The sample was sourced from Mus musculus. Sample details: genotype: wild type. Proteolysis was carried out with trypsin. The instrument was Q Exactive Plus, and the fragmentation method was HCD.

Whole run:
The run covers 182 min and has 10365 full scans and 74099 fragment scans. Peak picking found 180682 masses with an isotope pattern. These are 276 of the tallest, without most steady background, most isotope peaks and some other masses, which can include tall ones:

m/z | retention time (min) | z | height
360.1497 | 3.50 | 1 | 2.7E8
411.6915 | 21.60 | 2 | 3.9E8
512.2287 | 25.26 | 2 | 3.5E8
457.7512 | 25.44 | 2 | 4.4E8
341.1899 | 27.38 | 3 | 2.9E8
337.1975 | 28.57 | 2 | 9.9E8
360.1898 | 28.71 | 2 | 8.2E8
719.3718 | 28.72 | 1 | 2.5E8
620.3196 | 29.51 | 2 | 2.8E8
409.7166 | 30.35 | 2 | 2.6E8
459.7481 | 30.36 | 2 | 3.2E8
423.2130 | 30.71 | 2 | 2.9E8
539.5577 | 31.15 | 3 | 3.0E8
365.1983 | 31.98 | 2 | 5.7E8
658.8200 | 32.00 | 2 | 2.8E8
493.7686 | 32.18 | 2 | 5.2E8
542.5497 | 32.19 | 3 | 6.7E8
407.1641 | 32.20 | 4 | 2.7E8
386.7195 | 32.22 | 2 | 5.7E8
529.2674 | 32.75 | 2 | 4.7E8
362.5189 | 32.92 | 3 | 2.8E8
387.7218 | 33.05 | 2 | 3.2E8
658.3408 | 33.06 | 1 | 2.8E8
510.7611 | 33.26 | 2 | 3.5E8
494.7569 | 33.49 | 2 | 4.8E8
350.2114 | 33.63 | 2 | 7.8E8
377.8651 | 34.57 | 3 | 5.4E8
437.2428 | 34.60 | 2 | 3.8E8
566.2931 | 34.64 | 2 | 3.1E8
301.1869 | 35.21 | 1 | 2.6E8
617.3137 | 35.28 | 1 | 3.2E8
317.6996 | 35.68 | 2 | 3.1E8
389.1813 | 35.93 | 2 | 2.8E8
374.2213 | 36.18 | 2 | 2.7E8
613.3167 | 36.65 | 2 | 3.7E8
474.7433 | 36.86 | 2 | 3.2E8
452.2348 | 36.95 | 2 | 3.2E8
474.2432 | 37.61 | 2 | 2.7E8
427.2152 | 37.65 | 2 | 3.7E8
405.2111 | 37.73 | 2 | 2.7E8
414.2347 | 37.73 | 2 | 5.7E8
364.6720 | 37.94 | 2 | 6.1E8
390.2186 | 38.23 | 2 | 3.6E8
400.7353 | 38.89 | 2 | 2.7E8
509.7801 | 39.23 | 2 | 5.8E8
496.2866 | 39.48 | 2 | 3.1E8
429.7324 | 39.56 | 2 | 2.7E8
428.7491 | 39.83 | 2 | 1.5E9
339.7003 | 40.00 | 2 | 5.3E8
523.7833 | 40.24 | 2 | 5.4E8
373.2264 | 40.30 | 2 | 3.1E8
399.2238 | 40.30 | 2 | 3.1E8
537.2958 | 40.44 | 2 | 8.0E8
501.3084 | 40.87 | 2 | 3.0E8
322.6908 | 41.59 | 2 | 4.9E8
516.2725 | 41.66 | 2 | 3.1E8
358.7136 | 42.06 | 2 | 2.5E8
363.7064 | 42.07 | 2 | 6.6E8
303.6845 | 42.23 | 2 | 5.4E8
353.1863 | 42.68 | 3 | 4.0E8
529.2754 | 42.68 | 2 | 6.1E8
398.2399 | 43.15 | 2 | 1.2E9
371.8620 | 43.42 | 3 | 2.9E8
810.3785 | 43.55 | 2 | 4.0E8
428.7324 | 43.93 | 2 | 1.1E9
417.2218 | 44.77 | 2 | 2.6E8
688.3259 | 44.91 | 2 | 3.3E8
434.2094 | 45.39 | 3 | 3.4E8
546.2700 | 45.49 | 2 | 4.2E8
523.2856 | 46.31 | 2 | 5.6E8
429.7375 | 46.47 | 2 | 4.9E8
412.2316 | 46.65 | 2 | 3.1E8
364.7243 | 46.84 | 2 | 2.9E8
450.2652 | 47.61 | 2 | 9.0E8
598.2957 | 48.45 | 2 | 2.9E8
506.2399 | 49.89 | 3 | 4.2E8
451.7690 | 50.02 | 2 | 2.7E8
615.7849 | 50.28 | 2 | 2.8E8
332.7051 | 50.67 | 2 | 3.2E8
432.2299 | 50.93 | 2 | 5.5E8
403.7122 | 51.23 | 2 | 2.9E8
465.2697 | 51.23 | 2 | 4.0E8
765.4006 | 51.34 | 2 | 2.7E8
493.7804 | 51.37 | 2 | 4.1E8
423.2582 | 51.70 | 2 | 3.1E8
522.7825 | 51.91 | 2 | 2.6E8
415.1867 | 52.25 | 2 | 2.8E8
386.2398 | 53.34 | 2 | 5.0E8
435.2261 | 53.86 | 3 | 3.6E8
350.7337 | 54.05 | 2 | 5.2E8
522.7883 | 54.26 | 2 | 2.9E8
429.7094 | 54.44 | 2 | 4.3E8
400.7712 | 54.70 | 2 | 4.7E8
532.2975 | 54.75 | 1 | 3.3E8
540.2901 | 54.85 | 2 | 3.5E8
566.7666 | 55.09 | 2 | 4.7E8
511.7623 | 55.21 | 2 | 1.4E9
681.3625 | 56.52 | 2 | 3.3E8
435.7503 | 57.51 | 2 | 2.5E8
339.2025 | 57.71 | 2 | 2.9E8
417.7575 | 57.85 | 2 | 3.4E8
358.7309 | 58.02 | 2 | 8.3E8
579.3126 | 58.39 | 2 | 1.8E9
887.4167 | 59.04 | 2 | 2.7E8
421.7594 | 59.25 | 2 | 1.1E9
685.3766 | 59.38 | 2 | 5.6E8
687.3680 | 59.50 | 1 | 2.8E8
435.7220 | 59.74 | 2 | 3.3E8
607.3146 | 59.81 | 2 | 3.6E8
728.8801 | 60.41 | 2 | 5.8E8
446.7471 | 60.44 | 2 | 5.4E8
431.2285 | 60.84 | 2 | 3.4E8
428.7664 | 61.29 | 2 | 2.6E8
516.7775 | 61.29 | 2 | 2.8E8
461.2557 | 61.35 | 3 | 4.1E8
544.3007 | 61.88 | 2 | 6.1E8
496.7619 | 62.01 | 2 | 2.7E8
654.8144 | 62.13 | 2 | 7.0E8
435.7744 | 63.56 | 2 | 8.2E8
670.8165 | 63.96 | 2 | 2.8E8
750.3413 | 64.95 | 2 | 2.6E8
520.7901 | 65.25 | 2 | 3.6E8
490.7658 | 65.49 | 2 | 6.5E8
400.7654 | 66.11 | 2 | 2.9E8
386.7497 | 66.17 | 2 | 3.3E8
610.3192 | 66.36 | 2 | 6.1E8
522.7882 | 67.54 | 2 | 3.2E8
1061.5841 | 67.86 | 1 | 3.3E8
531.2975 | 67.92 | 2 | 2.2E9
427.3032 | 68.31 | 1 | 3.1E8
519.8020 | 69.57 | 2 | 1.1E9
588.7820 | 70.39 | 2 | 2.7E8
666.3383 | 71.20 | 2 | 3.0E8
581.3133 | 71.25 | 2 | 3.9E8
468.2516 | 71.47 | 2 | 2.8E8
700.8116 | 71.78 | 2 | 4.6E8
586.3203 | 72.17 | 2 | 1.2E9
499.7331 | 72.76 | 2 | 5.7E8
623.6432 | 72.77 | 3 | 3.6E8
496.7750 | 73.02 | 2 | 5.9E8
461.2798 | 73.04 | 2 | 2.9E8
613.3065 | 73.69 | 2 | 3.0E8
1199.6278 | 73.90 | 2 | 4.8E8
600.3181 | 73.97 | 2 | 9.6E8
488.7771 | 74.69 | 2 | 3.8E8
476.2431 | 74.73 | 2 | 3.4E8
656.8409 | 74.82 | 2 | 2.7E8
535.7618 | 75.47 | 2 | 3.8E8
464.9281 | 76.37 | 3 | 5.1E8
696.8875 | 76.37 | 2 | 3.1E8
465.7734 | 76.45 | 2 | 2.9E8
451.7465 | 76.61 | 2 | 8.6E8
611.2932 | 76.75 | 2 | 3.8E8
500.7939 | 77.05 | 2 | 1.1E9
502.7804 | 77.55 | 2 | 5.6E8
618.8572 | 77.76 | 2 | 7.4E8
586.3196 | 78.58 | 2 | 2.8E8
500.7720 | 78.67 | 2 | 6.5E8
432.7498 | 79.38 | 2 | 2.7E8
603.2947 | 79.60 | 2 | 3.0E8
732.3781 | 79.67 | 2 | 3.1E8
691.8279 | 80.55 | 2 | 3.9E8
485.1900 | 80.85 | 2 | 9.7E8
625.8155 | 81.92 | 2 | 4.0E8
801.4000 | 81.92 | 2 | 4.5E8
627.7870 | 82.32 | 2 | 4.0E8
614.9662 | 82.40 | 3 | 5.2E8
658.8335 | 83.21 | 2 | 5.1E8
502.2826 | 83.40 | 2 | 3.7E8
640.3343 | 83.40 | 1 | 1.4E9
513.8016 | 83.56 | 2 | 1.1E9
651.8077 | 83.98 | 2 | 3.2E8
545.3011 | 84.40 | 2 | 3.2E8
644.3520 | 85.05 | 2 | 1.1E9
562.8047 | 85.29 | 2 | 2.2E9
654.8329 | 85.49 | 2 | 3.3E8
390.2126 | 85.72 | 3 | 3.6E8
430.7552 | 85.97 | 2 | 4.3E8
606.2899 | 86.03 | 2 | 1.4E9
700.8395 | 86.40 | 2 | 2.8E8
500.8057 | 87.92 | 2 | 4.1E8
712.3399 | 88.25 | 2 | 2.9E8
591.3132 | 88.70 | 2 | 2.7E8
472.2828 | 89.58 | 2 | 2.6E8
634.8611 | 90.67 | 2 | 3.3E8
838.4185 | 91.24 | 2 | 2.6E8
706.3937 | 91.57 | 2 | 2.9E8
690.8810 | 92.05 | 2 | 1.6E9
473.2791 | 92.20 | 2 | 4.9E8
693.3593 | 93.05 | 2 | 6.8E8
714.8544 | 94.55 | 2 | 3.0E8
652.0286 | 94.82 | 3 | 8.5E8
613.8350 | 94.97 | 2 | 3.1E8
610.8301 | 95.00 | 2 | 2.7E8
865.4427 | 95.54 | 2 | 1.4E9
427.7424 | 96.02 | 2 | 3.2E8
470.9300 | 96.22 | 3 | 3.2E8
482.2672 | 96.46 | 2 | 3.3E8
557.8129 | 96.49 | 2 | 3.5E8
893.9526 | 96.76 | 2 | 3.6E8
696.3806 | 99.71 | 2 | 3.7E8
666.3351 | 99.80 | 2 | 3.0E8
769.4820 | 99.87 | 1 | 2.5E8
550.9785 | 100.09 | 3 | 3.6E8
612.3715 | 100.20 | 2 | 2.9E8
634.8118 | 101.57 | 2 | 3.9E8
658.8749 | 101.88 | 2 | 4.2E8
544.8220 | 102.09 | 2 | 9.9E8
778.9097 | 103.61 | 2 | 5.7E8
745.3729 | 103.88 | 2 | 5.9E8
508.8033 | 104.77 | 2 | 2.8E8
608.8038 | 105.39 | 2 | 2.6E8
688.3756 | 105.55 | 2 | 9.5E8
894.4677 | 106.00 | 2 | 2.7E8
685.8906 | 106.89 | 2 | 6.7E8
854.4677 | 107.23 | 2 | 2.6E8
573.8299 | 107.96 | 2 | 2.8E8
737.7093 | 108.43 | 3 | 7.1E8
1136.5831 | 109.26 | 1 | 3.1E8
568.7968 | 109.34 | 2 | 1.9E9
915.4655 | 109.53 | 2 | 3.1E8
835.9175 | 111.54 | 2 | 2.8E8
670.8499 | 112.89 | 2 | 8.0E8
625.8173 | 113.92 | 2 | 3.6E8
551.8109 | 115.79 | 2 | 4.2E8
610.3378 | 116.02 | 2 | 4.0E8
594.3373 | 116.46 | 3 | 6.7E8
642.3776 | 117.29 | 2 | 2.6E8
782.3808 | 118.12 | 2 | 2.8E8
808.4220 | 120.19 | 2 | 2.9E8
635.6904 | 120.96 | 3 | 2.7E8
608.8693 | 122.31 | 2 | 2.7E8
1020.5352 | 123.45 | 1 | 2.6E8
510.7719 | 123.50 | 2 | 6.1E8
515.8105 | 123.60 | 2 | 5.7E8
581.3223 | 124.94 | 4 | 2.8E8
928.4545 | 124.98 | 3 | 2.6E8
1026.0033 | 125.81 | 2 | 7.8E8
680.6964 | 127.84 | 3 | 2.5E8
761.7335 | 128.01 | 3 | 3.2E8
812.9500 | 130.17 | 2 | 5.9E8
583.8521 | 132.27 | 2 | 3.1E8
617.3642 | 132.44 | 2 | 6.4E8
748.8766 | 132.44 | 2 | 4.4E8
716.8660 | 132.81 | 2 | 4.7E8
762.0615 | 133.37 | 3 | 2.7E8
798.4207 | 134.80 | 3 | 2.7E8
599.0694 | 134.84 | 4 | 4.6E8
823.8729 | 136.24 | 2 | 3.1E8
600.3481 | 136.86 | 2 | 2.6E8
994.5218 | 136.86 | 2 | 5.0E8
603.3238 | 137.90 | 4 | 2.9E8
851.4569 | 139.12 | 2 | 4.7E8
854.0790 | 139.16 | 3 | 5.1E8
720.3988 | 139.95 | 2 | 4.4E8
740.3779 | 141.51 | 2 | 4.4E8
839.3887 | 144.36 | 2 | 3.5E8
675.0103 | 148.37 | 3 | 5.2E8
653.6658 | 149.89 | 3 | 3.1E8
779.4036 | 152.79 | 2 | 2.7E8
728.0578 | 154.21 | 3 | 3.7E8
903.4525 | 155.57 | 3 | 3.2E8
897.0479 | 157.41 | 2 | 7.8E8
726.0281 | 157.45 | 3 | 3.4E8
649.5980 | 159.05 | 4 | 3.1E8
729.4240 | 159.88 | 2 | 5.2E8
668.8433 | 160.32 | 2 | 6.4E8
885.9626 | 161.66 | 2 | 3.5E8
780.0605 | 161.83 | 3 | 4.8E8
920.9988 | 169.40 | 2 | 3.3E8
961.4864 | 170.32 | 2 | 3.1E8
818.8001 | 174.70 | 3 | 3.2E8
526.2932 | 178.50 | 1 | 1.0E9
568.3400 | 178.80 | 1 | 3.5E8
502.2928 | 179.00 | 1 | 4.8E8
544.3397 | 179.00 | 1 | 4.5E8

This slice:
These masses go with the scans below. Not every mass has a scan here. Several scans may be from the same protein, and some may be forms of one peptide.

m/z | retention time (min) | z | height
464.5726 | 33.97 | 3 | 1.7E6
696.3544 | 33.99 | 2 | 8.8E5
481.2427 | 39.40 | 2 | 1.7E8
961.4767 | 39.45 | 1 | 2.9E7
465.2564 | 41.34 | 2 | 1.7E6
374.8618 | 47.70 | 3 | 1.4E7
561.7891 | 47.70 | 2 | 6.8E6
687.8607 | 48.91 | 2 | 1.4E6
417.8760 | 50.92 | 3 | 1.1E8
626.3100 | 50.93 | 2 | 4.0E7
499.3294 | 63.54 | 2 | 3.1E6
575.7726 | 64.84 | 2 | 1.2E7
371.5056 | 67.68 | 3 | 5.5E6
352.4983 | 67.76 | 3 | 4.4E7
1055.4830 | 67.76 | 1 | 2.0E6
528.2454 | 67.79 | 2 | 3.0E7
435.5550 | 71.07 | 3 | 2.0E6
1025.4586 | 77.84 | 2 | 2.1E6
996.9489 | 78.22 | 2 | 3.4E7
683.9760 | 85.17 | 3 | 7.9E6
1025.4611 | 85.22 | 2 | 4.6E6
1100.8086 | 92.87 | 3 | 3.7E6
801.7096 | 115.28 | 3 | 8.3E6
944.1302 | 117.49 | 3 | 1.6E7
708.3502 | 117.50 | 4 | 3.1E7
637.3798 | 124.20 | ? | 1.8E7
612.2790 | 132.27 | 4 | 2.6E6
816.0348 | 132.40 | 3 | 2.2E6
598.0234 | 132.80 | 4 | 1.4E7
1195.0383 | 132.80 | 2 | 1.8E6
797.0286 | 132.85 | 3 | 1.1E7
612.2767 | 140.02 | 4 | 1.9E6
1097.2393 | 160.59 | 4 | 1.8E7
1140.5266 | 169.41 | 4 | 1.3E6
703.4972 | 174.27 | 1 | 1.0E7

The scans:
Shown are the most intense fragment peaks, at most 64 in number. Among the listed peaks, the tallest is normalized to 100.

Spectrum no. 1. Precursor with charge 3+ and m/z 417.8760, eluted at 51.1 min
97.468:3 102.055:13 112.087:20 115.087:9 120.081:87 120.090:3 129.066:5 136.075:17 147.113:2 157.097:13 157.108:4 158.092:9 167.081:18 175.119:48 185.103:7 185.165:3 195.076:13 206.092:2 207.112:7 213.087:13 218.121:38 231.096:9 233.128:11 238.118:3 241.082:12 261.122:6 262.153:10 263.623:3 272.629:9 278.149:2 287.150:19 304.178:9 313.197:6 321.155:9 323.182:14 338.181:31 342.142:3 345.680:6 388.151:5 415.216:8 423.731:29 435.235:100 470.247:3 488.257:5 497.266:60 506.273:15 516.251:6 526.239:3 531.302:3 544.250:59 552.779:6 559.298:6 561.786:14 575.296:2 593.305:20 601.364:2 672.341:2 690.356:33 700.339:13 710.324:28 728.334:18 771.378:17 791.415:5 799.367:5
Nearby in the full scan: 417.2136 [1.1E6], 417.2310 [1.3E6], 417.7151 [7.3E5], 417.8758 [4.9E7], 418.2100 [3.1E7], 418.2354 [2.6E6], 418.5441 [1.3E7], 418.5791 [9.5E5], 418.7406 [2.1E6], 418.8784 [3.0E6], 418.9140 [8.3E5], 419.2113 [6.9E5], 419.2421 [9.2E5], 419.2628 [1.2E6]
Suggested sequence: EEFRPSAPYR
P(correct): 0.99
Source protein: 4-aminobutyrate aminotransferase, mitochondrial (Abat, P61922)
Assignments:
a1 102.055
R-17 immonium 112.087
F immonium 120.081
Y immonium 136.075
y1-18 157.108
y1-17 158.092
y1 175.119
y3(2+) 218.121
a2 231.096
PY-28 internal 233.128
b2-18 241.082
PY internal 261.122
b4-18(2+) 272.629
FR internal 304.178
y2-17 321.155
y2 338.181
y6(2+) 345.680
b3-18 388.151
y7-17(2+) 415.216
y7(2+) 423.731
y3 435.235
y8-18(2+) 488.257
y8(2+) 497.266
y4 506.273
b4-18 544.250
y9-18(2+) 552.779
y9(2+) 561.786
y5-18 575.296
y5 593.305
y6-18 672.341
y6 690.356
b6-18 728.334
b7-18 799.367

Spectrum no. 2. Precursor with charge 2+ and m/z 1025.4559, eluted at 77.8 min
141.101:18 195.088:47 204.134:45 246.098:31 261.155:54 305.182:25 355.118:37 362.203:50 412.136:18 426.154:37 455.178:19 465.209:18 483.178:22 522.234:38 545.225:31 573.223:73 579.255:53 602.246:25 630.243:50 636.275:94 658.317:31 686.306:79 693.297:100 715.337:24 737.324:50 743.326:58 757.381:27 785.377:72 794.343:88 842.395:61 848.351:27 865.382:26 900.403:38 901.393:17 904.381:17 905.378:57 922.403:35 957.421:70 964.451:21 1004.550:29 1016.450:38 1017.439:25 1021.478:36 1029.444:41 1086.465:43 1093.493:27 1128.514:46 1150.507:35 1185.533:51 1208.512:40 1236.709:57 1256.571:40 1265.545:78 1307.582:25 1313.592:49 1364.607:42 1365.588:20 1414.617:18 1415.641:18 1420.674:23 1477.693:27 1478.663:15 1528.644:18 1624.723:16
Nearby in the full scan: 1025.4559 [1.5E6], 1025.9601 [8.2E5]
Suggested sequence: unknown

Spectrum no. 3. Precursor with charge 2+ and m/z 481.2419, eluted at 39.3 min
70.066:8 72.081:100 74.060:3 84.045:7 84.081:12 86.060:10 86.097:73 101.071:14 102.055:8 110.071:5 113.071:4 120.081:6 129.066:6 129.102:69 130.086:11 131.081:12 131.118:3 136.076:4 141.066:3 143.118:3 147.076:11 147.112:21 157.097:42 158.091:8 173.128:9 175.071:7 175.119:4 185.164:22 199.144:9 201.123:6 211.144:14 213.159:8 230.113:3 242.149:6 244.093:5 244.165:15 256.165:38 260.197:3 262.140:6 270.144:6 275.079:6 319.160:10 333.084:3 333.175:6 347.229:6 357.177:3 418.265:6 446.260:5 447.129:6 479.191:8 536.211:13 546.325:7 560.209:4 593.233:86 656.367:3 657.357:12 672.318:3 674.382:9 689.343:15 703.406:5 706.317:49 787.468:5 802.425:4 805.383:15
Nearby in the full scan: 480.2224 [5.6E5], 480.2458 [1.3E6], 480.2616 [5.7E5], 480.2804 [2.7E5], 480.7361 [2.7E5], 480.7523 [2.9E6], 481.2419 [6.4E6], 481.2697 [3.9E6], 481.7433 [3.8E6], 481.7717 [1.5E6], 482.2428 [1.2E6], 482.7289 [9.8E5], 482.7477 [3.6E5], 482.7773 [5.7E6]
Suggested sequence: GVVLGGC(cam)GDK
P(correct): 0.99
Source protein: 4-aminobutyrate aminotransferase, mitochondrial (Abat, P61922)
Assignments:
V immonium 72.081
K-17 immonium 84.081
L/I immonium 86.097
a2 129.102
y1-17 130.086
y1 147.112
b2 157.097
VL-28 internal 185.164
VV internal 199.144
VL internal 213.159
b3 256.165
y2 262.140
GGC(cam) internal 275.079
y3 319.160
C(cam)GD internal 333.084
y4 479.191
y5 536.211
y6 593.233
y7 706.317
y8 805.383

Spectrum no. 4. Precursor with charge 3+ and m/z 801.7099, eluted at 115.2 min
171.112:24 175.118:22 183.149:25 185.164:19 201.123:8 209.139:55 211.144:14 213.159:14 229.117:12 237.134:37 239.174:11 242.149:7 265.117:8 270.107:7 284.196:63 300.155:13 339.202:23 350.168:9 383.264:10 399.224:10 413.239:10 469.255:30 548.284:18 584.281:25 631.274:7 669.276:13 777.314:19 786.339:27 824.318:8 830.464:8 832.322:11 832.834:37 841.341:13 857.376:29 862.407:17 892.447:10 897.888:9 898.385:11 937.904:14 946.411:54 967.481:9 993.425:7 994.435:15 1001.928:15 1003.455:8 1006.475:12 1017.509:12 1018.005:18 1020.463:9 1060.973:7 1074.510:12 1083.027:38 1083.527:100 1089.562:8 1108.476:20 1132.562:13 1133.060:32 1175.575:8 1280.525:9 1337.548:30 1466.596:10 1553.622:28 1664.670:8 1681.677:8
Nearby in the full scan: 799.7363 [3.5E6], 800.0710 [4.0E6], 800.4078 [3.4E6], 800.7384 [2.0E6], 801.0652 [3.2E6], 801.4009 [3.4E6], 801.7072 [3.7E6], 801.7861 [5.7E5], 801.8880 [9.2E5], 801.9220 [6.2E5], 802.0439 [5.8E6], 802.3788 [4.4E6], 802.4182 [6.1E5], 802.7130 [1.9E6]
Suggested sequence: GIIVEPIQSEGGDNHASDDFFR
P(correct): 0.99
Source protein: 4-aminobutyrate aminotransferase, mitochondrial (Abat, P61922)
Assignments:
b2 171.112
y1 175.118
PI-28 internal 183.149
IV-28 internal 185.164
VE-28 internal 201.123
PI internal 211.144
IV internal 213.159
VE internal 229.117
IQ internal 242.149
b3 284.196
PIQ internal 339.202
b4 383.264
y3 469.255
y4 584.281
y12(2+) 669.276
y14(2+) 777.314
y6 786.339
y15-17(2+) 832.834
y15(2+) 841.341
y7 857.376
y16(2+) 897.888
y16(2+) isotope 898.385
y17-17(2+) 937.904
y17(2+) 946.411
y8 994.435
y18-18(2+) 1001.928
y9 1108.476
y11 1280.525
y12 1337.548
y13 1466.596
y14 1553.622
y15 1681.677

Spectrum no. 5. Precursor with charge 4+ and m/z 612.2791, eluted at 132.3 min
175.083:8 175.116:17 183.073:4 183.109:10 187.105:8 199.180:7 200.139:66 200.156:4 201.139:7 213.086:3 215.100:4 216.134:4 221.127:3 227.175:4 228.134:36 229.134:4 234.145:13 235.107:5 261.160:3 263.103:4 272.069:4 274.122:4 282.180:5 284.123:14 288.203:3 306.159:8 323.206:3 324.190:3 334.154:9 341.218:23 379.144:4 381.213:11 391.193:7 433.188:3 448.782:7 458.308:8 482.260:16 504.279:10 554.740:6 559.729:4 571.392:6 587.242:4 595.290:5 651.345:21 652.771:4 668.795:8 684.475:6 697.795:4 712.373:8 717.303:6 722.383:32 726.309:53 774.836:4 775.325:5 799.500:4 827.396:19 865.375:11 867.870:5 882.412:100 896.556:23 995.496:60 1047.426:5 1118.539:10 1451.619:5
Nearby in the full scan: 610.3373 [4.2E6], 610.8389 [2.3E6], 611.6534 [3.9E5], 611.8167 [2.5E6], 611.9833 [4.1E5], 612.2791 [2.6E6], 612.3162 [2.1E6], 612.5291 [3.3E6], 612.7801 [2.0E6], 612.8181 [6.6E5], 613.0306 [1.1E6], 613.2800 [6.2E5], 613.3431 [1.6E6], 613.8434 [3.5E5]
Suggested sequence: FWAH(cam)EHWGLDDPADVMTFSK
P(correct): 0.35
Not ruled out: FWAHEH(cam)WGLDDPADVMTFSK - 0.35
Source protein: 4-aminobutyrate aminotransferase, mitochondrial (Abat, P61922), if the peptide is right
Assignments (best match):
y2-18 216.134
y2 234.145
DPA internal 284.123
a2 306.159
b2 334.154
y3 381.213
b6(2+) 433.188
y4 482.260
b8(2+) 554.740
y5-18 595.290
b10(2+) 668.795
y6 712.373
b11-18(2+) 717.303
b11(2+) 726.309
b12(2+) 774.836
y7 827.396
b6 865.375
b14(2+) 867.870
b11 1451.619

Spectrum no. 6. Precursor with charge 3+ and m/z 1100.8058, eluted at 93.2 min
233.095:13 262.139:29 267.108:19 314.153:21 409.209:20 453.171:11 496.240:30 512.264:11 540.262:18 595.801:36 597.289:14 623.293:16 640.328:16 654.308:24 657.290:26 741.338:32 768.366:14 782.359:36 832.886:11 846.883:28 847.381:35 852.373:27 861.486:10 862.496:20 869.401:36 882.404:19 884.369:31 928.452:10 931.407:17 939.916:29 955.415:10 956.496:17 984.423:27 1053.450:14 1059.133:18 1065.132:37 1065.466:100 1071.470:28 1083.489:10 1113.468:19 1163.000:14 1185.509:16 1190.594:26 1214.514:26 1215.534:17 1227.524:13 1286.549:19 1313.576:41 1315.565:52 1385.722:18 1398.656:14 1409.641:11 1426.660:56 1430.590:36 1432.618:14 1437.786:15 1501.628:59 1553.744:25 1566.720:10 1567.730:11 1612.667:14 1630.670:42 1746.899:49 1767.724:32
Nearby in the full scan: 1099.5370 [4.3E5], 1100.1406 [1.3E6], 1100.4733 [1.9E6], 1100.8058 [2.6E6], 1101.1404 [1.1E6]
Suggested sequence: none found

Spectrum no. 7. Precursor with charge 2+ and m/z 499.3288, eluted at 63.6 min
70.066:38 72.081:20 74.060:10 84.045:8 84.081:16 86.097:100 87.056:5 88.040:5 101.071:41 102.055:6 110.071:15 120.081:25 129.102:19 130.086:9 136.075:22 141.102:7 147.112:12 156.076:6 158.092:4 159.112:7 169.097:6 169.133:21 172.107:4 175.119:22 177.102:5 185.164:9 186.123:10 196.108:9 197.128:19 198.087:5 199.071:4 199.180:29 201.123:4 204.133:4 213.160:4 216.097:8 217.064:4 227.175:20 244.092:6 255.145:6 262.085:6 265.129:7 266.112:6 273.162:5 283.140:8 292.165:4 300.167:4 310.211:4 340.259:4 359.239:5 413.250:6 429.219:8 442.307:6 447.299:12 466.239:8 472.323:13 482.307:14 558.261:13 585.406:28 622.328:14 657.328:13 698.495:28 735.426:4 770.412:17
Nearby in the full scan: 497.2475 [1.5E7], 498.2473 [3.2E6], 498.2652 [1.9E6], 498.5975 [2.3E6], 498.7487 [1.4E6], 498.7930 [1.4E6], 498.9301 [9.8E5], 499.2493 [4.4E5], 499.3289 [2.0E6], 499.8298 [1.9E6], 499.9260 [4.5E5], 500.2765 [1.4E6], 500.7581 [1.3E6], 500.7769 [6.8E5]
Suggested sequence: NK(cam)LILIAR
P(correct): 0.70
Not ruled out: (cam)-NKLILIAR - 0.20
Source protein: 4-aminobutyrate aminotransferase, mitochondrial (Abat, P61922)
Assignments (best match):
L/I immonium 86.097
a1 87.056
y1-17 158.092
y1 175.119
b2-17 283.140
b2 300.167
LIL internal 340.259
y3 359.239
b3 413.250
y7(2+) 442.307
y4 472.323
y5 585.406
y6 698.495

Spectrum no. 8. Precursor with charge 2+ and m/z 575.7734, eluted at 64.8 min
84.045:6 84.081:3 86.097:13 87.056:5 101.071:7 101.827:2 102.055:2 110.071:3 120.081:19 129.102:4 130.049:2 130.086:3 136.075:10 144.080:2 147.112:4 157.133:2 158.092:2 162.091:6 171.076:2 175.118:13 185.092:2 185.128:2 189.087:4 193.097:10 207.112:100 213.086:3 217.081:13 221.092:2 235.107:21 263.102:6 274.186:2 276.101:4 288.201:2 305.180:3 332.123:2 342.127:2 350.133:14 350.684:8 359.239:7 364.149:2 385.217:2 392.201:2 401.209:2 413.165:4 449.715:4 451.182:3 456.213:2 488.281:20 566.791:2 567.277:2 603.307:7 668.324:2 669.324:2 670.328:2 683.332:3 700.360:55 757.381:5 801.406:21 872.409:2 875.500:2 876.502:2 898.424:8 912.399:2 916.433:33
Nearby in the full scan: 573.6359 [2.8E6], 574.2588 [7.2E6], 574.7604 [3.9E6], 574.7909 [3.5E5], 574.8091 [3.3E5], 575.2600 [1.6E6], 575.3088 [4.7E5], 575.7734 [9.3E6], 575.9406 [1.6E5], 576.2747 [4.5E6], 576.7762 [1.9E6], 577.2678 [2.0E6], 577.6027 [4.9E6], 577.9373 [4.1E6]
Suggested sequence: SFDTPDEAIR
P(correct): 0.99
Source protein: 4-aminobutyrate aminotransferase, mitochondrial (Abat, P61922)
Assignments:
E-18 immonium 84.045
L/I immonium 86.097
E immonium 102.055
F immonium 120.081
AI-28 internal 157.133
y1-17 158.092
y1 175.118
PD-28 internal 185.092
AI internal 185.128
DT-28 internal 189.087
a2 207.112
PD internal 213.086
DT internal 217.081
b2 235.107
FD internal 263.102
y2 288.201
b3-18 332.123
PDE internal 342.127
b3 350.133
y6(2+) 350.684
y3 359.239
FDT internal 364.149
y7-18(2+) 392.201
y7(2+) 401.209
PDEA internal 413.165
y8-18(2+) 449.715
b4 451.182
y4 488.281
y5 603.307
y6-17 683.332
y6 700.360
y7 801.406
y8-18 898.424
y8 916.433

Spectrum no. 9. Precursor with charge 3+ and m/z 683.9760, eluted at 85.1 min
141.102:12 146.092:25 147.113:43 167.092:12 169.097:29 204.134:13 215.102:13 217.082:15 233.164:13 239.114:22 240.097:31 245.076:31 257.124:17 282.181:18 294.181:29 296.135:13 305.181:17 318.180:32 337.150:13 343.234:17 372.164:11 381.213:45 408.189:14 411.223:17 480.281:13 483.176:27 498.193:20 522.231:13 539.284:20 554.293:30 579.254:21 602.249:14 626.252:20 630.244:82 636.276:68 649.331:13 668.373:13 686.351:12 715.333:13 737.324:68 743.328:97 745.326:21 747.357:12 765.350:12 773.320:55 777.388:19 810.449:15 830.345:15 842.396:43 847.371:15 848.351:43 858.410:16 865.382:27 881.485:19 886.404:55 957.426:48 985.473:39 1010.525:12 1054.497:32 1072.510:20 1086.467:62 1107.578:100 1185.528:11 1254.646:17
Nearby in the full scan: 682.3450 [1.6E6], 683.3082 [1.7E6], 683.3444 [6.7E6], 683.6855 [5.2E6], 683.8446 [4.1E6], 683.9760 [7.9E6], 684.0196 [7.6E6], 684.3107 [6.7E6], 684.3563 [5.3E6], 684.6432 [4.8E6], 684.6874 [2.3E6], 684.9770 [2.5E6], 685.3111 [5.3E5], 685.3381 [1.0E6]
Suggested sequence: H(cam)GC(cam)AFLVDEVQTGGGC(cam)TGK
P(correct): 0.50
Not ruled out: (cam)-HGC(cam)AFLVDEVQTGGGC(cam)TGK - 0.20
Source protein: 4-aminobutyrate aminotransferase, mitochondrial (Abat, P61922), if the peptide is right
Assignments (best match):
y1 147.113
a1 167.092
y2 204.134
VD internal 215.102
DE-28 internal 217.082
DE internal 245.076
y3 305.181
b6(2+) 372.164
b4 483.176
y5 522.231
y6 579.254
a5 602.249
b5 630.244
y7 636.276
a6 715.333
y8 737.324
b6 743.328
b7 842.396
y9-18 847.371
y9-17 848.351
y9 865.382
b8 957.426
b9 1086.467
b10 1185.528

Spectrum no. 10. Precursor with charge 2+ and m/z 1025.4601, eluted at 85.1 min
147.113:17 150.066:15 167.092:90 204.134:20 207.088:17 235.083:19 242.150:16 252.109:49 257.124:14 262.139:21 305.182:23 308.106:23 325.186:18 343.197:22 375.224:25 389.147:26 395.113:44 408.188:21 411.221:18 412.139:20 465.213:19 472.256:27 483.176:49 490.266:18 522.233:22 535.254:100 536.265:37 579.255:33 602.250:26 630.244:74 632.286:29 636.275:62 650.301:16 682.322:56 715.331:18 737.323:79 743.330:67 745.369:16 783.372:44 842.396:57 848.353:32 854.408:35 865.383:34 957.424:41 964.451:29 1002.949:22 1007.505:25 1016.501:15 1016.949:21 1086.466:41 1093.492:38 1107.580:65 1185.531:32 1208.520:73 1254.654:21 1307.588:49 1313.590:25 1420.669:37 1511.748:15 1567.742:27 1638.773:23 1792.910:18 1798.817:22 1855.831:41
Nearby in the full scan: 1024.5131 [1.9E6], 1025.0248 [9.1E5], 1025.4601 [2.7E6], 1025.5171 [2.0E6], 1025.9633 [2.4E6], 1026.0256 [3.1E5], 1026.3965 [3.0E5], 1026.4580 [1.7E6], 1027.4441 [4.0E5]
Suggested sequence: (cam)-HGC(cam)AFLVDEVQTGGGC(cam)TGK
P(correct): 0.60
Not ruled out: H(cam)GC(cam)AFLVDEVQTGGGC(cam)TGK - 0.30
Source protein: 4-aminobutyrate aminotransferase, mitochondrial (Abat, P61922)
Assignments (best match):
y1 147.113
a1 167.092
y2 204.134
b2 252.109
y3 305.182
b3 412.139
y4 465.213
b4 483.176
y5 522.233
y6 579.255
a5 602.250
b5 630.244
y7 636.275
a6 715.331
y8 737.323
b6 743.330
b7 842.396
y9-17 848.353
y9 865.383
b8 957.424
y10 964.451
parent-17(2+) 1016.949
b9 1086.466
y11 1093.492
b10 1185.531
y12 1208.520
y13 1307.588
b11 1313.590
y14 1420.669
y15 1567.742
y16 1638.773
y17 1798.817
y18 1855.831

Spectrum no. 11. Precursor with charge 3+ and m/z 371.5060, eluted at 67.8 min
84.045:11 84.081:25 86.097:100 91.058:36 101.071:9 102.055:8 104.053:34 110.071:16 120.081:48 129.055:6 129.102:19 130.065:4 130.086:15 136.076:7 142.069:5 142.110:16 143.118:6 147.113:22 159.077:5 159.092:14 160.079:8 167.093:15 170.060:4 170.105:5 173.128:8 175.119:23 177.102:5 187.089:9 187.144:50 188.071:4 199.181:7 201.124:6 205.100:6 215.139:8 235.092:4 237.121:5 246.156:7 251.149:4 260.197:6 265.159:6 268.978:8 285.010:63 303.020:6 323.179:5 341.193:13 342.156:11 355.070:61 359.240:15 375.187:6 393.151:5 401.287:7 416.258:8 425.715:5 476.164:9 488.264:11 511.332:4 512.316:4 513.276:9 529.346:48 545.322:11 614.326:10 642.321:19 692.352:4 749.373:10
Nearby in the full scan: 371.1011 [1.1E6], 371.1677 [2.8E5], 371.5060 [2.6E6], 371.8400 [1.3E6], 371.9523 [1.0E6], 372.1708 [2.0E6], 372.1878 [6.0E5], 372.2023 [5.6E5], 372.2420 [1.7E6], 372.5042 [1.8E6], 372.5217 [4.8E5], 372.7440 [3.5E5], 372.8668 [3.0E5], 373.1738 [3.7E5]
Suggested sequence: MMTGGFFH(cam)K
P(correct): 0.75
Source protein: 4-aminobutyrate aminotransferase, mitochondrial (Abat, P61922), if the peptide is right
Assignments:
K-17 immonium 84.081
M immonium 104.053
H immonium 110.071
F immonium 120.081
y1-18 129.102
y1-17 130.086
y1 147.113
a2 235.092
y2 341.193
y6(2+) 375.187
y7(2+) 425.715
y3 488.264
y5 692.352
y6 749.373

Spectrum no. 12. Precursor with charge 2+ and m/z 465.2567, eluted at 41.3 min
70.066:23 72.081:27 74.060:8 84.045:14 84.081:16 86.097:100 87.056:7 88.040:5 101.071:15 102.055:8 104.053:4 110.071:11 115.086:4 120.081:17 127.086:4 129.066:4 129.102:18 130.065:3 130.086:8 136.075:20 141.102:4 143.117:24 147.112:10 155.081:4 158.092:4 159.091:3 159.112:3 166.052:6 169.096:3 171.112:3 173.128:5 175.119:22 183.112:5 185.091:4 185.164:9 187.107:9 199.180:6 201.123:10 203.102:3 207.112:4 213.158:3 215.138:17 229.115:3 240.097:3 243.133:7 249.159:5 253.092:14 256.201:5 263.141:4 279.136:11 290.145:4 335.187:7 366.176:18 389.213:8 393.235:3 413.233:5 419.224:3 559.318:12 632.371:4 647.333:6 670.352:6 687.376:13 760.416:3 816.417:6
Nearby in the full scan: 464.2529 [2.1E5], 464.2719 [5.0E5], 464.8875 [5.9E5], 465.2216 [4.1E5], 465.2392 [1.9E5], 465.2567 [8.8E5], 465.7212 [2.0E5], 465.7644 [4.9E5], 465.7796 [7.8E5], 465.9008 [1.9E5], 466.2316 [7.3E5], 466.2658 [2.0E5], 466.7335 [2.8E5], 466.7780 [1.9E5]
Suggested sequence: IEQGIVDR
P(correct): 0.99
Source protein: Volume-regulated anion channel subunit LRRC8A (Lrrc8a, Q80WG5)
Assignments:
V immonium 72.081
E-18 immonium 84.045
L/I immonium 86.097
D immonium 88.040
Q immonium 101.071
E immonium 102.055
y1-17 158.092
y1 175.119
a2 215.138
b2 243.133
y2 290.145
y6-18(2+) 335.187
y3 389.213
y5 559.318
y6-17 670.352
y6 687.376
y7 816.417

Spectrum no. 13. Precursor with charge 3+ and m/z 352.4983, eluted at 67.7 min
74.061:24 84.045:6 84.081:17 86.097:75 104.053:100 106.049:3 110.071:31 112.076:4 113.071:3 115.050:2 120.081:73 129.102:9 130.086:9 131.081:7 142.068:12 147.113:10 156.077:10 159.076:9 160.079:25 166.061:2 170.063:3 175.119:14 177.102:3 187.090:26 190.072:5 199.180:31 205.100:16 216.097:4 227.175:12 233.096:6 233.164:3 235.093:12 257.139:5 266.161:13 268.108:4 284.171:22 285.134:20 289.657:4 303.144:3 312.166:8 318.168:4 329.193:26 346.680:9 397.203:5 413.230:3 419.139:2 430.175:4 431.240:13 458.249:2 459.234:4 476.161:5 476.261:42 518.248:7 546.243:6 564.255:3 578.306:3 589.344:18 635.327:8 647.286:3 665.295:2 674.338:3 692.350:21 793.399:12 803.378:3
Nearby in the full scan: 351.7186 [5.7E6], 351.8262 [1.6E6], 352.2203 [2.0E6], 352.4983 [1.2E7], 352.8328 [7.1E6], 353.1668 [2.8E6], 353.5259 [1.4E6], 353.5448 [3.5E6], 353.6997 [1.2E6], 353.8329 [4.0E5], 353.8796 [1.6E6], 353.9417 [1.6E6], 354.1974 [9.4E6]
Suggested sequence: MMTGGFFHK
P(correct): 0.99
Source protein: 4-aminobutyrate aminotransferase, mitochondrial (Abat, P61922)
Assignments:
y1(2+) 74.061
K-17 immonium 84.081
M immonium 104.053
H immonium 110.071
GG internal 115.050
F immonium 120.081
y1-18 129.102
y1-17 130.086
TG-28 internal 131.081
y1 147.113
TG internal 159.076
MT-28 internal 205.100
TGG internal 216.097
MT internal 233.096
a2 235.093
FH-28 internal 257.139
y2-18 266.161
y2 284.171
FH internal 285.134
y4(2+) 289.657
y5(2+) 318.168
y6(2+) 346.680
y7(2+) 397.203
y3-18 413.230
y3 431.240
y4 578.306
y5 635.327
y6 692.350
y7 793.399

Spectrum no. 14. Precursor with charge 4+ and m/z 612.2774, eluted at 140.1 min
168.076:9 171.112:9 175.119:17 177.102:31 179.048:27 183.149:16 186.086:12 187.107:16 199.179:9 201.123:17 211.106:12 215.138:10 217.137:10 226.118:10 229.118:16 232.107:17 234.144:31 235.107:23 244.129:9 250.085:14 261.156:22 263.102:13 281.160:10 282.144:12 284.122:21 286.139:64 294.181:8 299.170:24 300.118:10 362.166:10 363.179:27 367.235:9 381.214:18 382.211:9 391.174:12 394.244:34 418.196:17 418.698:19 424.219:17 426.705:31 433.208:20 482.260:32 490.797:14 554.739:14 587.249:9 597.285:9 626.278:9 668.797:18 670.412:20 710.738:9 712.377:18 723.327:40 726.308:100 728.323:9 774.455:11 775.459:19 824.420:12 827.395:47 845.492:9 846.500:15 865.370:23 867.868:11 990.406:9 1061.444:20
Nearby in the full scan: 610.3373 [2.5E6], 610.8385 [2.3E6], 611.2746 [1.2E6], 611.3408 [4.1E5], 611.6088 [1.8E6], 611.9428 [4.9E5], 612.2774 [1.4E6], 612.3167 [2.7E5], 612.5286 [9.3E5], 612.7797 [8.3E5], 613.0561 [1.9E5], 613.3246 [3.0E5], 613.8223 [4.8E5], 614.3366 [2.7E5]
Suggested sequence: (cam)-FWAHEHWGLDDPADVMTFSK
P(correct): 0.60
Not ruled out: FWAH(cam)EHWGLDDPADVMTFSK - 0.05
Source protein: 4-aminobutyrate aminotransferase, mitochondrial (Abat, P61922), if the peptide is right
Assignments (best match):
a1 177.102
y2 234.144
DPA internal 284.122
GLD internal 286.139
a2 363.179
y3 381.214
b2 391.174
y4 482.260
b8(2+) 554.739
b10(2+) 668.797
y6 712.377
b11(2+) 726.308
b5 728.323
y7 827.395
b6 865.370
b14(2+) 867.868

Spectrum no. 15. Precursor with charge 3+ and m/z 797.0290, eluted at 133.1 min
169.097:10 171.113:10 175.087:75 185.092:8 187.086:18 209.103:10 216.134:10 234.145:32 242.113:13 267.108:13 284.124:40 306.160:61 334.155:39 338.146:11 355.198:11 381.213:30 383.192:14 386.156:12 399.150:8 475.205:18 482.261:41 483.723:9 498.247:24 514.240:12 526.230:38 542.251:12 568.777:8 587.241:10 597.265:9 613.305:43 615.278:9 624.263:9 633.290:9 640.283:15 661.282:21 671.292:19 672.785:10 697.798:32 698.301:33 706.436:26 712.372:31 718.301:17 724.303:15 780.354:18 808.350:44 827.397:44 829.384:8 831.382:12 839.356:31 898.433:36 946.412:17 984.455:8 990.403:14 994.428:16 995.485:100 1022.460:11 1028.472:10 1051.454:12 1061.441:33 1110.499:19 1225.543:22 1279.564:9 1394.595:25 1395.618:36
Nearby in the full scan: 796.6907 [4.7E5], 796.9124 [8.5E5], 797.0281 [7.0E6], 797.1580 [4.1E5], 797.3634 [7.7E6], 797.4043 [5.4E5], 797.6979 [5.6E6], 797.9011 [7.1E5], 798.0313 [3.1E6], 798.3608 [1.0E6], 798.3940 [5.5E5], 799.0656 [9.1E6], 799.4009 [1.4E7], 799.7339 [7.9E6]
Suggested sequence: FWAHEHWGLDDPADVMTFSK
P(correct): 0.99
Source protein: 4-aminobutyrate aminotransferase, mitochondrial (Abat, P61922)
Assignments:
PA internal 169.097
GL internal 171.113
AH internal 209.103
y2-18 216.134
y2 234.145
HE internal 267.108
DPA internal 284.124
a2 306.160
b2 334.155
AHE internal 338.146
y3 381.213
PADV internal 383.192
DDPA internal 399.150
AHEH internal 475.205
y4 482.261
y9(2+) 498.247
b8(2+) 526.230
b4 542.251
y5 613.305
PADVMT internal 615.278
b10(2+) 640.283
b5 671.292
b11(2+) 697.798
b11(2+) isotope 698.301
y6 712.372
a6 780.354
b6 808.350
y7 827.397
b14(2+) 839.356
y8 898.433
b7 994.428
y9 995.485
y18(2+) 1028.472
b8 1051.454
y11 1225.543
b10 1279.564
b11 1394.595

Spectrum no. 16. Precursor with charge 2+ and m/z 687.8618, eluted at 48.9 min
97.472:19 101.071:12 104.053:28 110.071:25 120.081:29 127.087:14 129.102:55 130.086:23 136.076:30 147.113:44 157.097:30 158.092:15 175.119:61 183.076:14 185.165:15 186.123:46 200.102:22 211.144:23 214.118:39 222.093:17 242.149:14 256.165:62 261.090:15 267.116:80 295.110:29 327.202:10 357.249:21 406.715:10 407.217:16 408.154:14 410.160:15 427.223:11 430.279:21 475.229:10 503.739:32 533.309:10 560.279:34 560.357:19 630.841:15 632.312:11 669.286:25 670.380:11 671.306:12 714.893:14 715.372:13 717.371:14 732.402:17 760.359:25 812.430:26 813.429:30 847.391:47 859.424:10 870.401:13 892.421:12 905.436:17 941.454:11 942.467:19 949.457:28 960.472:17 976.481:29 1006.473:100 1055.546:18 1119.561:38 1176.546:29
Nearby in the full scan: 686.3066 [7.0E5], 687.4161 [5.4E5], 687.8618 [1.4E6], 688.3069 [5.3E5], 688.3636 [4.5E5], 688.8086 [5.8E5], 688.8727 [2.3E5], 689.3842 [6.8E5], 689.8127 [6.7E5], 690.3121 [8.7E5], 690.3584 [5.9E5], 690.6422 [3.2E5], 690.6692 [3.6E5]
Compared with scan 3, the neutral mass is about 413.24 Da heavier. The peaks in common include scan 3's b2 and b3. Moved by the same mass: that scan's y1 to 560.357 (y4 here), y3 to 732.402 (y6 here), y4 to 892.421 (y7 here), y5 to 949.457 (y8 here), y6 to 1006.473 (y9 here).
Suggested sequence: GVVLGGC(cam)GDK(cam)SIR
P(correct): 0.70
Source protein: 4-aminobutyrate aminotransferase, mitochondrial (Abat, P61922), if the peptide is right
Assignments:
a2 129.102
b2 157.097
y1-17 158.092
y1 175.119
b3 256.165
VLGG internal 327.202
y8(2+) 475.229
y9(2+) 503.739
y10(2+) 560.279
y4 560.357
y6-17 715.372
y6 732.402
y7 892.421
y8 949.457
y9 1006.473
y10 1119.561

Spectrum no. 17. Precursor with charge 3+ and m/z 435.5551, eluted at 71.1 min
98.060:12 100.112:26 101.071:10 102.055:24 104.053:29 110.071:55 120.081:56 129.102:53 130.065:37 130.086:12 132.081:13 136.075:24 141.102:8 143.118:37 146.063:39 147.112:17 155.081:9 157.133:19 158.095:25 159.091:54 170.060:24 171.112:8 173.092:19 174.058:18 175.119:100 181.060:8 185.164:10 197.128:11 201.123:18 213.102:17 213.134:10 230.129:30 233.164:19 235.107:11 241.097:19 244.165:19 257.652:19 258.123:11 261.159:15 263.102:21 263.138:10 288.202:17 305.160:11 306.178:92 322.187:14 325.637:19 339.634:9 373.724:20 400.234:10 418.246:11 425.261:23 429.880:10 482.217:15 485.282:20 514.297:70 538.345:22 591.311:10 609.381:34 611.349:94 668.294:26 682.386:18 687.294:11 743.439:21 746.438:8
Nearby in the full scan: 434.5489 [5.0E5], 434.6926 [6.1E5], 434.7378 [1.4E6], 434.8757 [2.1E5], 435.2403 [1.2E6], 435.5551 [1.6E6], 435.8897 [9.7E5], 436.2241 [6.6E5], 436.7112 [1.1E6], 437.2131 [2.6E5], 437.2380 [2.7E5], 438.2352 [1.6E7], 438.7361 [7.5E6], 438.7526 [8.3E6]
Suggested sequence: QDEWHALHLR
P(correct): 0.99
Source protein: Transmembrane protein 178B (Tmem178b, A0A5F8MQ13)
Assignments:
a1 101.071
E immonium 102.055
H immonium 110.071
W immonium 159.091
y1 175.119
y3(2+) 213.134
y2 288.202
HAL internal 322.187
b5-18(2+) 339.634
y6(2+) 373.724
y3 425.261
parent-17(3+) 429.880
y4 538.345
y5 609.381
y6 746.438

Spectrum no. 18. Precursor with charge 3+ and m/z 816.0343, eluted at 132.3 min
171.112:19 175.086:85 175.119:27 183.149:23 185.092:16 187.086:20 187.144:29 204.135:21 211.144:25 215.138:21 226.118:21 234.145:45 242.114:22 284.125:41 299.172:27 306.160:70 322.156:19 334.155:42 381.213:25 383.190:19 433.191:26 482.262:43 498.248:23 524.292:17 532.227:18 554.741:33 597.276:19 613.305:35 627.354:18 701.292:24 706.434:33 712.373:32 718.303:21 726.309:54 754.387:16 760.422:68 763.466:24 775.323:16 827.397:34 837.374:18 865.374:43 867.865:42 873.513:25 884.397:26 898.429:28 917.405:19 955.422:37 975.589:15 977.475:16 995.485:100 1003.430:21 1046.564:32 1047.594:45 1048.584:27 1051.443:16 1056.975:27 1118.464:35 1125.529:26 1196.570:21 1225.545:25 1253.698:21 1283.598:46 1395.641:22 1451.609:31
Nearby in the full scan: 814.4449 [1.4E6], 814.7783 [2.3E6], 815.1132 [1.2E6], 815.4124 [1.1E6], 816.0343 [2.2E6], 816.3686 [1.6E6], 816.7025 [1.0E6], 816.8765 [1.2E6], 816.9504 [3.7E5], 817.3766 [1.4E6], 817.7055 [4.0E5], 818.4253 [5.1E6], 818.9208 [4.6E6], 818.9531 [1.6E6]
Suggested sequence: FWAHEH(cam)WGLDDPADVMTFSK
P(correct): 0.35
Not ruled out: FWAH(cam)EHWGLDDPADVMTFSK - 0.35
Source protein: 4-aminobutyrate aminotransferase, mitochondrial (Abat, P61922), if the peptide is right
Assignments (best match):
GL internal 171.112
y2 234.145
DPA internal 284.125
a2 306.160
b2 334.155
y3 381.213
PADV internal 383.190
b6(2+) 433.191
y4 482.262
y9(2+) 498.248
AHEH(cam) internal 532.227
b8(2+) 554.741
y5 613.305
y6 712.373
b11(2+) 726.309
y7 827.397
a6 837.374
b6 865.374
b14(2+) 867.865
y8 898.429
b15(2+) 917.405
y9-18 977.475
y9 995.485
b7 1051.443
y18(2+) 1056.975
y11 1225.545
y13 1395.641
b11 1451.609

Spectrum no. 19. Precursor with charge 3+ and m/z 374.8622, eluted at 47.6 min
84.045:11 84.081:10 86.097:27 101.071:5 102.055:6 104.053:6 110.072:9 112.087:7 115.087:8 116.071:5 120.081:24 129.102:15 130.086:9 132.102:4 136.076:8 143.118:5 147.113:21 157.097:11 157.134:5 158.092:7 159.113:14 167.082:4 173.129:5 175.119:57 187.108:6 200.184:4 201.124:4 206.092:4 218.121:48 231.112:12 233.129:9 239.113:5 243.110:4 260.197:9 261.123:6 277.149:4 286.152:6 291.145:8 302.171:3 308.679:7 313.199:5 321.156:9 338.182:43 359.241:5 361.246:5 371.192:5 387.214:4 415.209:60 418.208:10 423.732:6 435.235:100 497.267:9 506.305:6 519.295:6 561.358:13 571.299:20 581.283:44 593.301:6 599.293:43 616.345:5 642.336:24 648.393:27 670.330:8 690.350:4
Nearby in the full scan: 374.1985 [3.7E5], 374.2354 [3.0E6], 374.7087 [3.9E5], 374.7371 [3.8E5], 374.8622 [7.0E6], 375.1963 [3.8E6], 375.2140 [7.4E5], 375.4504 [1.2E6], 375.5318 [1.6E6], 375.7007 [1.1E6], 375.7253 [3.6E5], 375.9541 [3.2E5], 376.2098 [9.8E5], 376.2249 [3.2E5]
Against scan 1, this peptide measures about 129.04 Da lighter. The peaks in common include that scan's y1, y2, y3, y3(2+), y5, y6, y7(2+) and y8(2+).
Suggested sequence: EFRPSAPYR
P(correct): 0.99
Source protein: 4-aminobutyrate aminotransferase, mitochondrial (Abat, P61922)
Assignments:
E-18 immonium 84.045
a1 102.055
R-17 immonium 112.087
F immonium 120.081
Y immonium 136.076
y1-17 158.092
y1 175.119
y3(2+) 218.121
PY-28 internal 233.129
PY internal 261.123
y2-17 321.156
y2 338.182
b3-18 415.209
y3-17 418.208
y7(2+) 423.732
y3 435.235
y8(2+) 497.267
y5 593.301
b5-18 599.293
b6-18 670.330
y6 690.350

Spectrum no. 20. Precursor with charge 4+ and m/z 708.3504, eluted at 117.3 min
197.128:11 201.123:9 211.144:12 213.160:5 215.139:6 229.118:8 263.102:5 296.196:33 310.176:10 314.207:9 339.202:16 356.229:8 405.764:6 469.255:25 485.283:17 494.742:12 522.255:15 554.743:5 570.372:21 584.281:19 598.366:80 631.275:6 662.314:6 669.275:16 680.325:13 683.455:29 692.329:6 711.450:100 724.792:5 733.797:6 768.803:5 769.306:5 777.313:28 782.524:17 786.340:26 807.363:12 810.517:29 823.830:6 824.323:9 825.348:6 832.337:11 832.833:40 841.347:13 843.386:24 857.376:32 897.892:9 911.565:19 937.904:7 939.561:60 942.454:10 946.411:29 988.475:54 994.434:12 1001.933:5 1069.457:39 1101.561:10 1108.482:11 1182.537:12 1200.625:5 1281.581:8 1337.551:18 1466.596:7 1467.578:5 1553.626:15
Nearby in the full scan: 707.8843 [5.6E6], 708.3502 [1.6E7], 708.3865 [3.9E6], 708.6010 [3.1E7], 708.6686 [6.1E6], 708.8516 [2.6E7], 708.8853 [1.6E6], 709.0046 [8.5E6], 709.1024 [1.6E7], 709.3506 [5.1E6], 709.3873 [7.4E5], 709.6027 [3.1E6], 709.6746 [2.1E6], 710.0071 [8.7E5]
Relative to scan 4, this peptide measures about 427.26 Da heavier. Recurring here: that scan's y12, y12(2+), y13, y14, y14(2+), y15(2+), y16(2+) and y17(2+). Moved by the same mass: scan 4's b2 to 598.366 (b6 here), b3 to 711.450 (b7 here), b4 to 810.517 (b8 here).
Suggested sequence: RTVAGIIVEPIQSEGGDNHASDDFFR
P(correct): 0.99
Source protein: 4-aminobutyrate aminotransferase, mitochondrial (Abat, P61922)
Assignments:
TV internal 201.123
PI internal 211.144
IV internal 213.160
VE internal 229.118
DF internal 263.102
PIQ internal 339.202
b7(2+) 356.229
b8(2+) 405.764
y3 469.255
b5 485.283
y9(2+) 554.743
a6 570.372
y4 584.281
b6 598.366
y17(3+) 631.275
y12(2+) 669.275
a7 683.455
b7 711.450
y13-18(2+) 724.792
y13(2+) 733.797
y14-17(2+) 768.803
y6-17 769.306
y14(2+) 777.313
a8 782.524
y6 786.340
b8 810.517
y15-18(2+) 832.337
y15-17(2+) 832.833
y15(2+) 841.347
y7 857.376
y16(2+) 897.892
a9 911.565
y17-17(2+) 937.904
b9 939.561
y17(2+) 946.411
y8 994.434
y18-18(2+) 1001.933
y9 1108.482
y12 1337.551
y13 1466.596
y14 1553.626

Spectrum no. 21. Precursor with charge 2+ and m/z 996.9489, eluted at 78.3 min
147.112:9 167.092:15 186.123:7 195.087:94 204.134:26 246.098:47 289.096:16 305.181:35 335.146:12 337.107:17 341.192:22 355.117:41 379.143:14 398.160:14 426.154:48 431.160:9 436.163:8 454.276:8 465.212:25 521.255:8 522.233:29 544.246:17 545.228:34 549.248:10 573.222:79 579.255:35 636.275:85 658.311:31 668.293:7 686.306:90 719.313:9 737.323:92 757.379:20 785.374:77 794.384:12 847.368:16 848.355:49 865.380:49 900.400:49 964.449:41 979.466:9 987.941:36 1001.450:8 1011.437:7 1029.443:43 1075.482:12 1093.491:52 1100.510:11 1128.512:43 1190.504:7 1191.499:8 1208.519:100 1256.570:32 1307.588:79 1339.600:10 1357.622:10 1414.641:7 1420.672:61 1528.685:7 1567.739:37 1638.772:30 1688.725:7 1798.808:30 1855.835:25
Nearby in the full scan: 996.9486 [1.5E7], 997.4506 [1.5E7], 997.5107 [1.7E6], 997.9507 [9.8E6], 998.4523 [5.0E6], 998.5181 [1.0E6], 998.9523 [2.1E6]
Suggested sequence: HGC(cam)AFLVDEVQTGGGC(cam)TGK
P(correct): 0.99
Source protein: 4-aminobutyrate aminotransferase, mitochondrial (Abat, P61922)
Assignments:
y1 147.112
a2 167.092
y2-18 186.123
b2 195.087
y2 204.134
GC(cam)A internal 289.096
y3 305.181
b3-18 337.107
b3 355.117
C(cam)AF internal 379.143
a4 398.160
b4 426.154
GC(cam)AF internal 436.163
y4 465.212
y5 522.233
a5 545.228
b5 573.222
y6 579.255
y7 636.275
a6 658.311
b6-18 668.293
b6 686.306
y8-18 719.313
y8 737.323
a7 757.379
b7 785.374
y9-18 847.368
y9-17 848.355
y9 865.380
b8 900.400
y10 964.449
parent-18(2+) 987.941
a9 1001.450
b9-18 1011.437
b9 1029.443
y11-18 1075.482
y11 1093.491
a10 1100.510
b10 1128.512
y12-18 1190.504
y12-17 1191.499
y12 1208.519
b11 1256.570
y13 1307.588
b12-18 1339.600
b12 1357.622
b13 1414.641
y14 1420.672
b15 1528.685
y15 1567.739
y16 1638.772
b16 1688.725
y17 1798.808
y18 1855.835

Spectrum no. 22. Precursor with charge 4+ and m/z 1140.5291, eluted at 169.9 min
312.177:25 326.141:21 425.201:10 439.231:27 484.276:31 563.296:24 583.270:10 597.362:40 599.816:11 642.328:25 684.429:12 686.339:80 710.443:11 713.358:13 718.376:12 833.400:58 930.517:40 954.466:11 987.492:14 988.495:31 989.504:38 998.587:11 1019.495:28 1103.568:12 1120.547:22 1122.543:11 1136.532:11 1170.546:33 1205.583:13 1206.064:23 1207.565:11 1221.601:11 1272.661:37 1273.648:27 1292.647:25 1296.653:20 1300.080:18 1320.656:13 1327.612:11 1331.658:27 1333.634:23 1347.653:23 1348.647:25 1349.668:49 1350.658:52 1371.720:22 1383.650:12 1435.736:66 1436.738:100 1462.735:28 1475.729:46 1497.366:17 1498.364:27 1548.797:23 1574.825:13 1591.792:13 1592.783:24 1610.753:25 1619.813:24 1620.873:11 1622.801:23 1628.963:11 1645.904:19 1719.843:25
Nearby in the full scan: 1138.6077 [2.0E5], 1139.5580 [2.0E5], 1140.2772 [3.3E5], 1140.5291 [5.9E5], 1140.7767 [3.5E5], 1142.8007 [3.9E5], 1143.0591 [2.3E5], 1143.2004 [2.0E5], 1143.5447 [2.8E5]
Suggested sequence: no confident match

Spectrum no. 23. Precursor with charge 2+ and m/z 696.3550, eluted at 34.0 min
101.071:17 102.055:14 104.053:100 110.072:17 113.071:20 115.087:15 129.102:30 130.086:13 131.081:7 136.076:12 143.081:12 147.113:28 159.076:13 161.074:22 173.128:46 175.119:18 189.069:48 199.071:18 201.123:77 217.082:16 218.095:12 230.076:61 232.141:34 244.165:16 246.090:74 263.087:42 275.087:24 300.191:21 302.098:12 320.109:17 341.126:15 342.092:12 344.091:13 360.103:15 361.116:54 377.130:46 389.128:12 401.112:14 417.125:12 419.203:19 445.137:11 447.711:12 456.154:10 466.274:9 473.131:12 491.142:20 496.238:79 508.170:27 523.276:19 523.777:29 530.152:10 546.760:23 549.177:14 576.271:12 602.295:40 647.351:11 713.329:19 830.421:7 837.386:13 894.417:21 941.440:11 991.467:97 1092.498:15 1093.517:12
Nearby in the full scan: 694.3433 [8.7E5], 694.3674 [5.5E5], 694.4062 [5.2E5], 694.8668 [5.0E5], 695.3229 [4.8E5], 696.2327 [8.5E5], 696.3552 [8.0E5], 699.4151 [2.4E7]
Suggested sequence: TVVTPGPAGQHDGR
P(correct): 0.99
Source protein: Gap junction gamma-2 protein (Gjc2, Q8BQU6)
Assignments:
Q immonium 101.071
H immonium 110.072
a2 173.128
y1 175.119
b2 201.123
y2 232.141
b3 300.191
y8(2+) 419.203
y9(2+) 447.711
y10(2+) 496.238
b11(2+) 523.276
y11(2+) 546.760
y8 837.386
y9 894.417
y10 991.467

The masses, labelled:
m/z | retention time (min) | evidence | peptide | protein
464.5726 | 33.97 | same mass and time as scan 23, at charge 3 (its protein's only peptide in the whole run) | TVVTPGPAGQHDGR | Gjc2 (rests on one peptide)
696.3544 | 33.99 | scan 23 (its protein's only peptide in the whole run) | TVVTPGPAGQHDGR | Gjc2 (rests on one peptide)
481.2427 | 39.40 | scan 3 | GVVLGGC(cam)GDK | Abat
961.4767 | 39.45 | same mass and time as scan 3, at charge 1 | GVVLGGC(cam)GDK | Abat
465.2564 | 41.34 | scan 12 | IEQGIVDR | Lrrc8a
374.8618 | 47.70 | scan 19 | EFRPSAPYR | Abat
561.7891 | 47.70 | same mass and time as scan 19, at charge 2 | EFRPSAPYR | Abat
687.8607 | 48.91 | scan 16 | GVVLGGC(cam)GDK(cam)SIR (uncertain) | Abat, if the peptide is right
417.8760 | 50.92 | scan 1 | EEFRPSAPYR | Abat
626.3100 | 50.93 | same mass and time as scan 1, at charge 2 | EEFRPSAPYR | Abat
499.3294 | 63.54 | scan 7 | NK(cam)LILIAR (site uncertain) | Abat
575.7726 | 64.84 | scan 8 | SFDTPDEAIR | Abat
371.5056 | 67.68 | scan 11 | MMTGGFFH(cam)K (uncertain) | Abat, if the peptide is right
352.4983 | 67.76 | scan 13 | MMTGGFFHK | Abat
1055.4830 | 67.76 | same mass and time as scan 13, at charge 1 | MMTGGFFHK | Abat
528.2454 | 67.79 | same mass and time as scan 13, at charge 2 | MMTGGFFHK | Abat
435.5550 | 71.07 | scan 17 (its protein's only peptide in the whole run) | QDEWHALHLR | Tmem178b (rests on one peptide)
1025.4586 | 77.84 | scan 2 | unassigned | -
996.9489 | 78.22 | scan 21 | HGC(cam)AFLVDEVQTGGGC(cam)TGK | Abat
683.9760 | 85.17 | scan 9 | H(cam)GC(cam)AFLVDEVQTGGGC(cam)TGK (only a guess) | Abat, if the peptide is right
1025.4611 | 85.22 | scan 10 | (cam)-HGC(cam)AFLVDEVQTGGGC(cam)TGK (site uncertain) | Abat
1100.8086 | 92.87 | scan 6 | unassigned | -
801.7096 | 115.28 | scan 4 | GIIVEPIQSEGGDNHASDDFFR | Abat
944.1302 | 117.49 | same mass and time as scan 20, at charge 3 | RTVAGIIVEPIQSEGGDNHASDDFFR | Abat
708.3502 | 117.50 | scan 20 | RTVAGIIVEPIQSEGGDNHASDDFFR | Abat
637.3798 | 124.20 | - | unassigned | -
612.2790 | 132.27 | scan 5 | FWAH(cam)EHWGLDDPADVMTFSK (only a guess) | Abat, if the peptide is right
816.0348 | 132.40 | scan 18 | FWAHEH(cam)WGLDDPADVMTFSK (only a guess) | Abat, if the peptide is right
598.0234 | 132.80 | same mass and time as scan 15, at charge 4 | FWAHEHWGLDDPADVMTFSK | Abat
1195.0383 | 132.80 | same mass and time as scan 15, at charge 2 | FWAHEHWGLDDPADVMTFSK | Abat
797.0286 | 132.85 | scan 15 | FWAHEHWGLDDPADVMTFSK | Abat
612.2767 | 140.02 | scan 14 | (cam)-FWAHEHWGLDDPADVMTFSK (uncertain) | Abat, if the peptide is right
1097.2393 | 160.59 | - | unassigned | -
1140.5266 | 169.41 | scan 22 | unassigned | -
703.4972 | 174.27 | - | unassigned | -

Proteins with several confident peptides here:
- Scans 1, 3, 4, 7, 8, 10, 13, 15, 19, 20 and 21: 10 peptides of 4-aminobutyrate aminotransferase, mitochondrial (Abat, P61922). These scans cover residues 285-310, 319-357, 359-377, 441-458 and 461-470 of its 500 residues. Scans 5, 9, 11, 14, 16 and 18 may belong here too.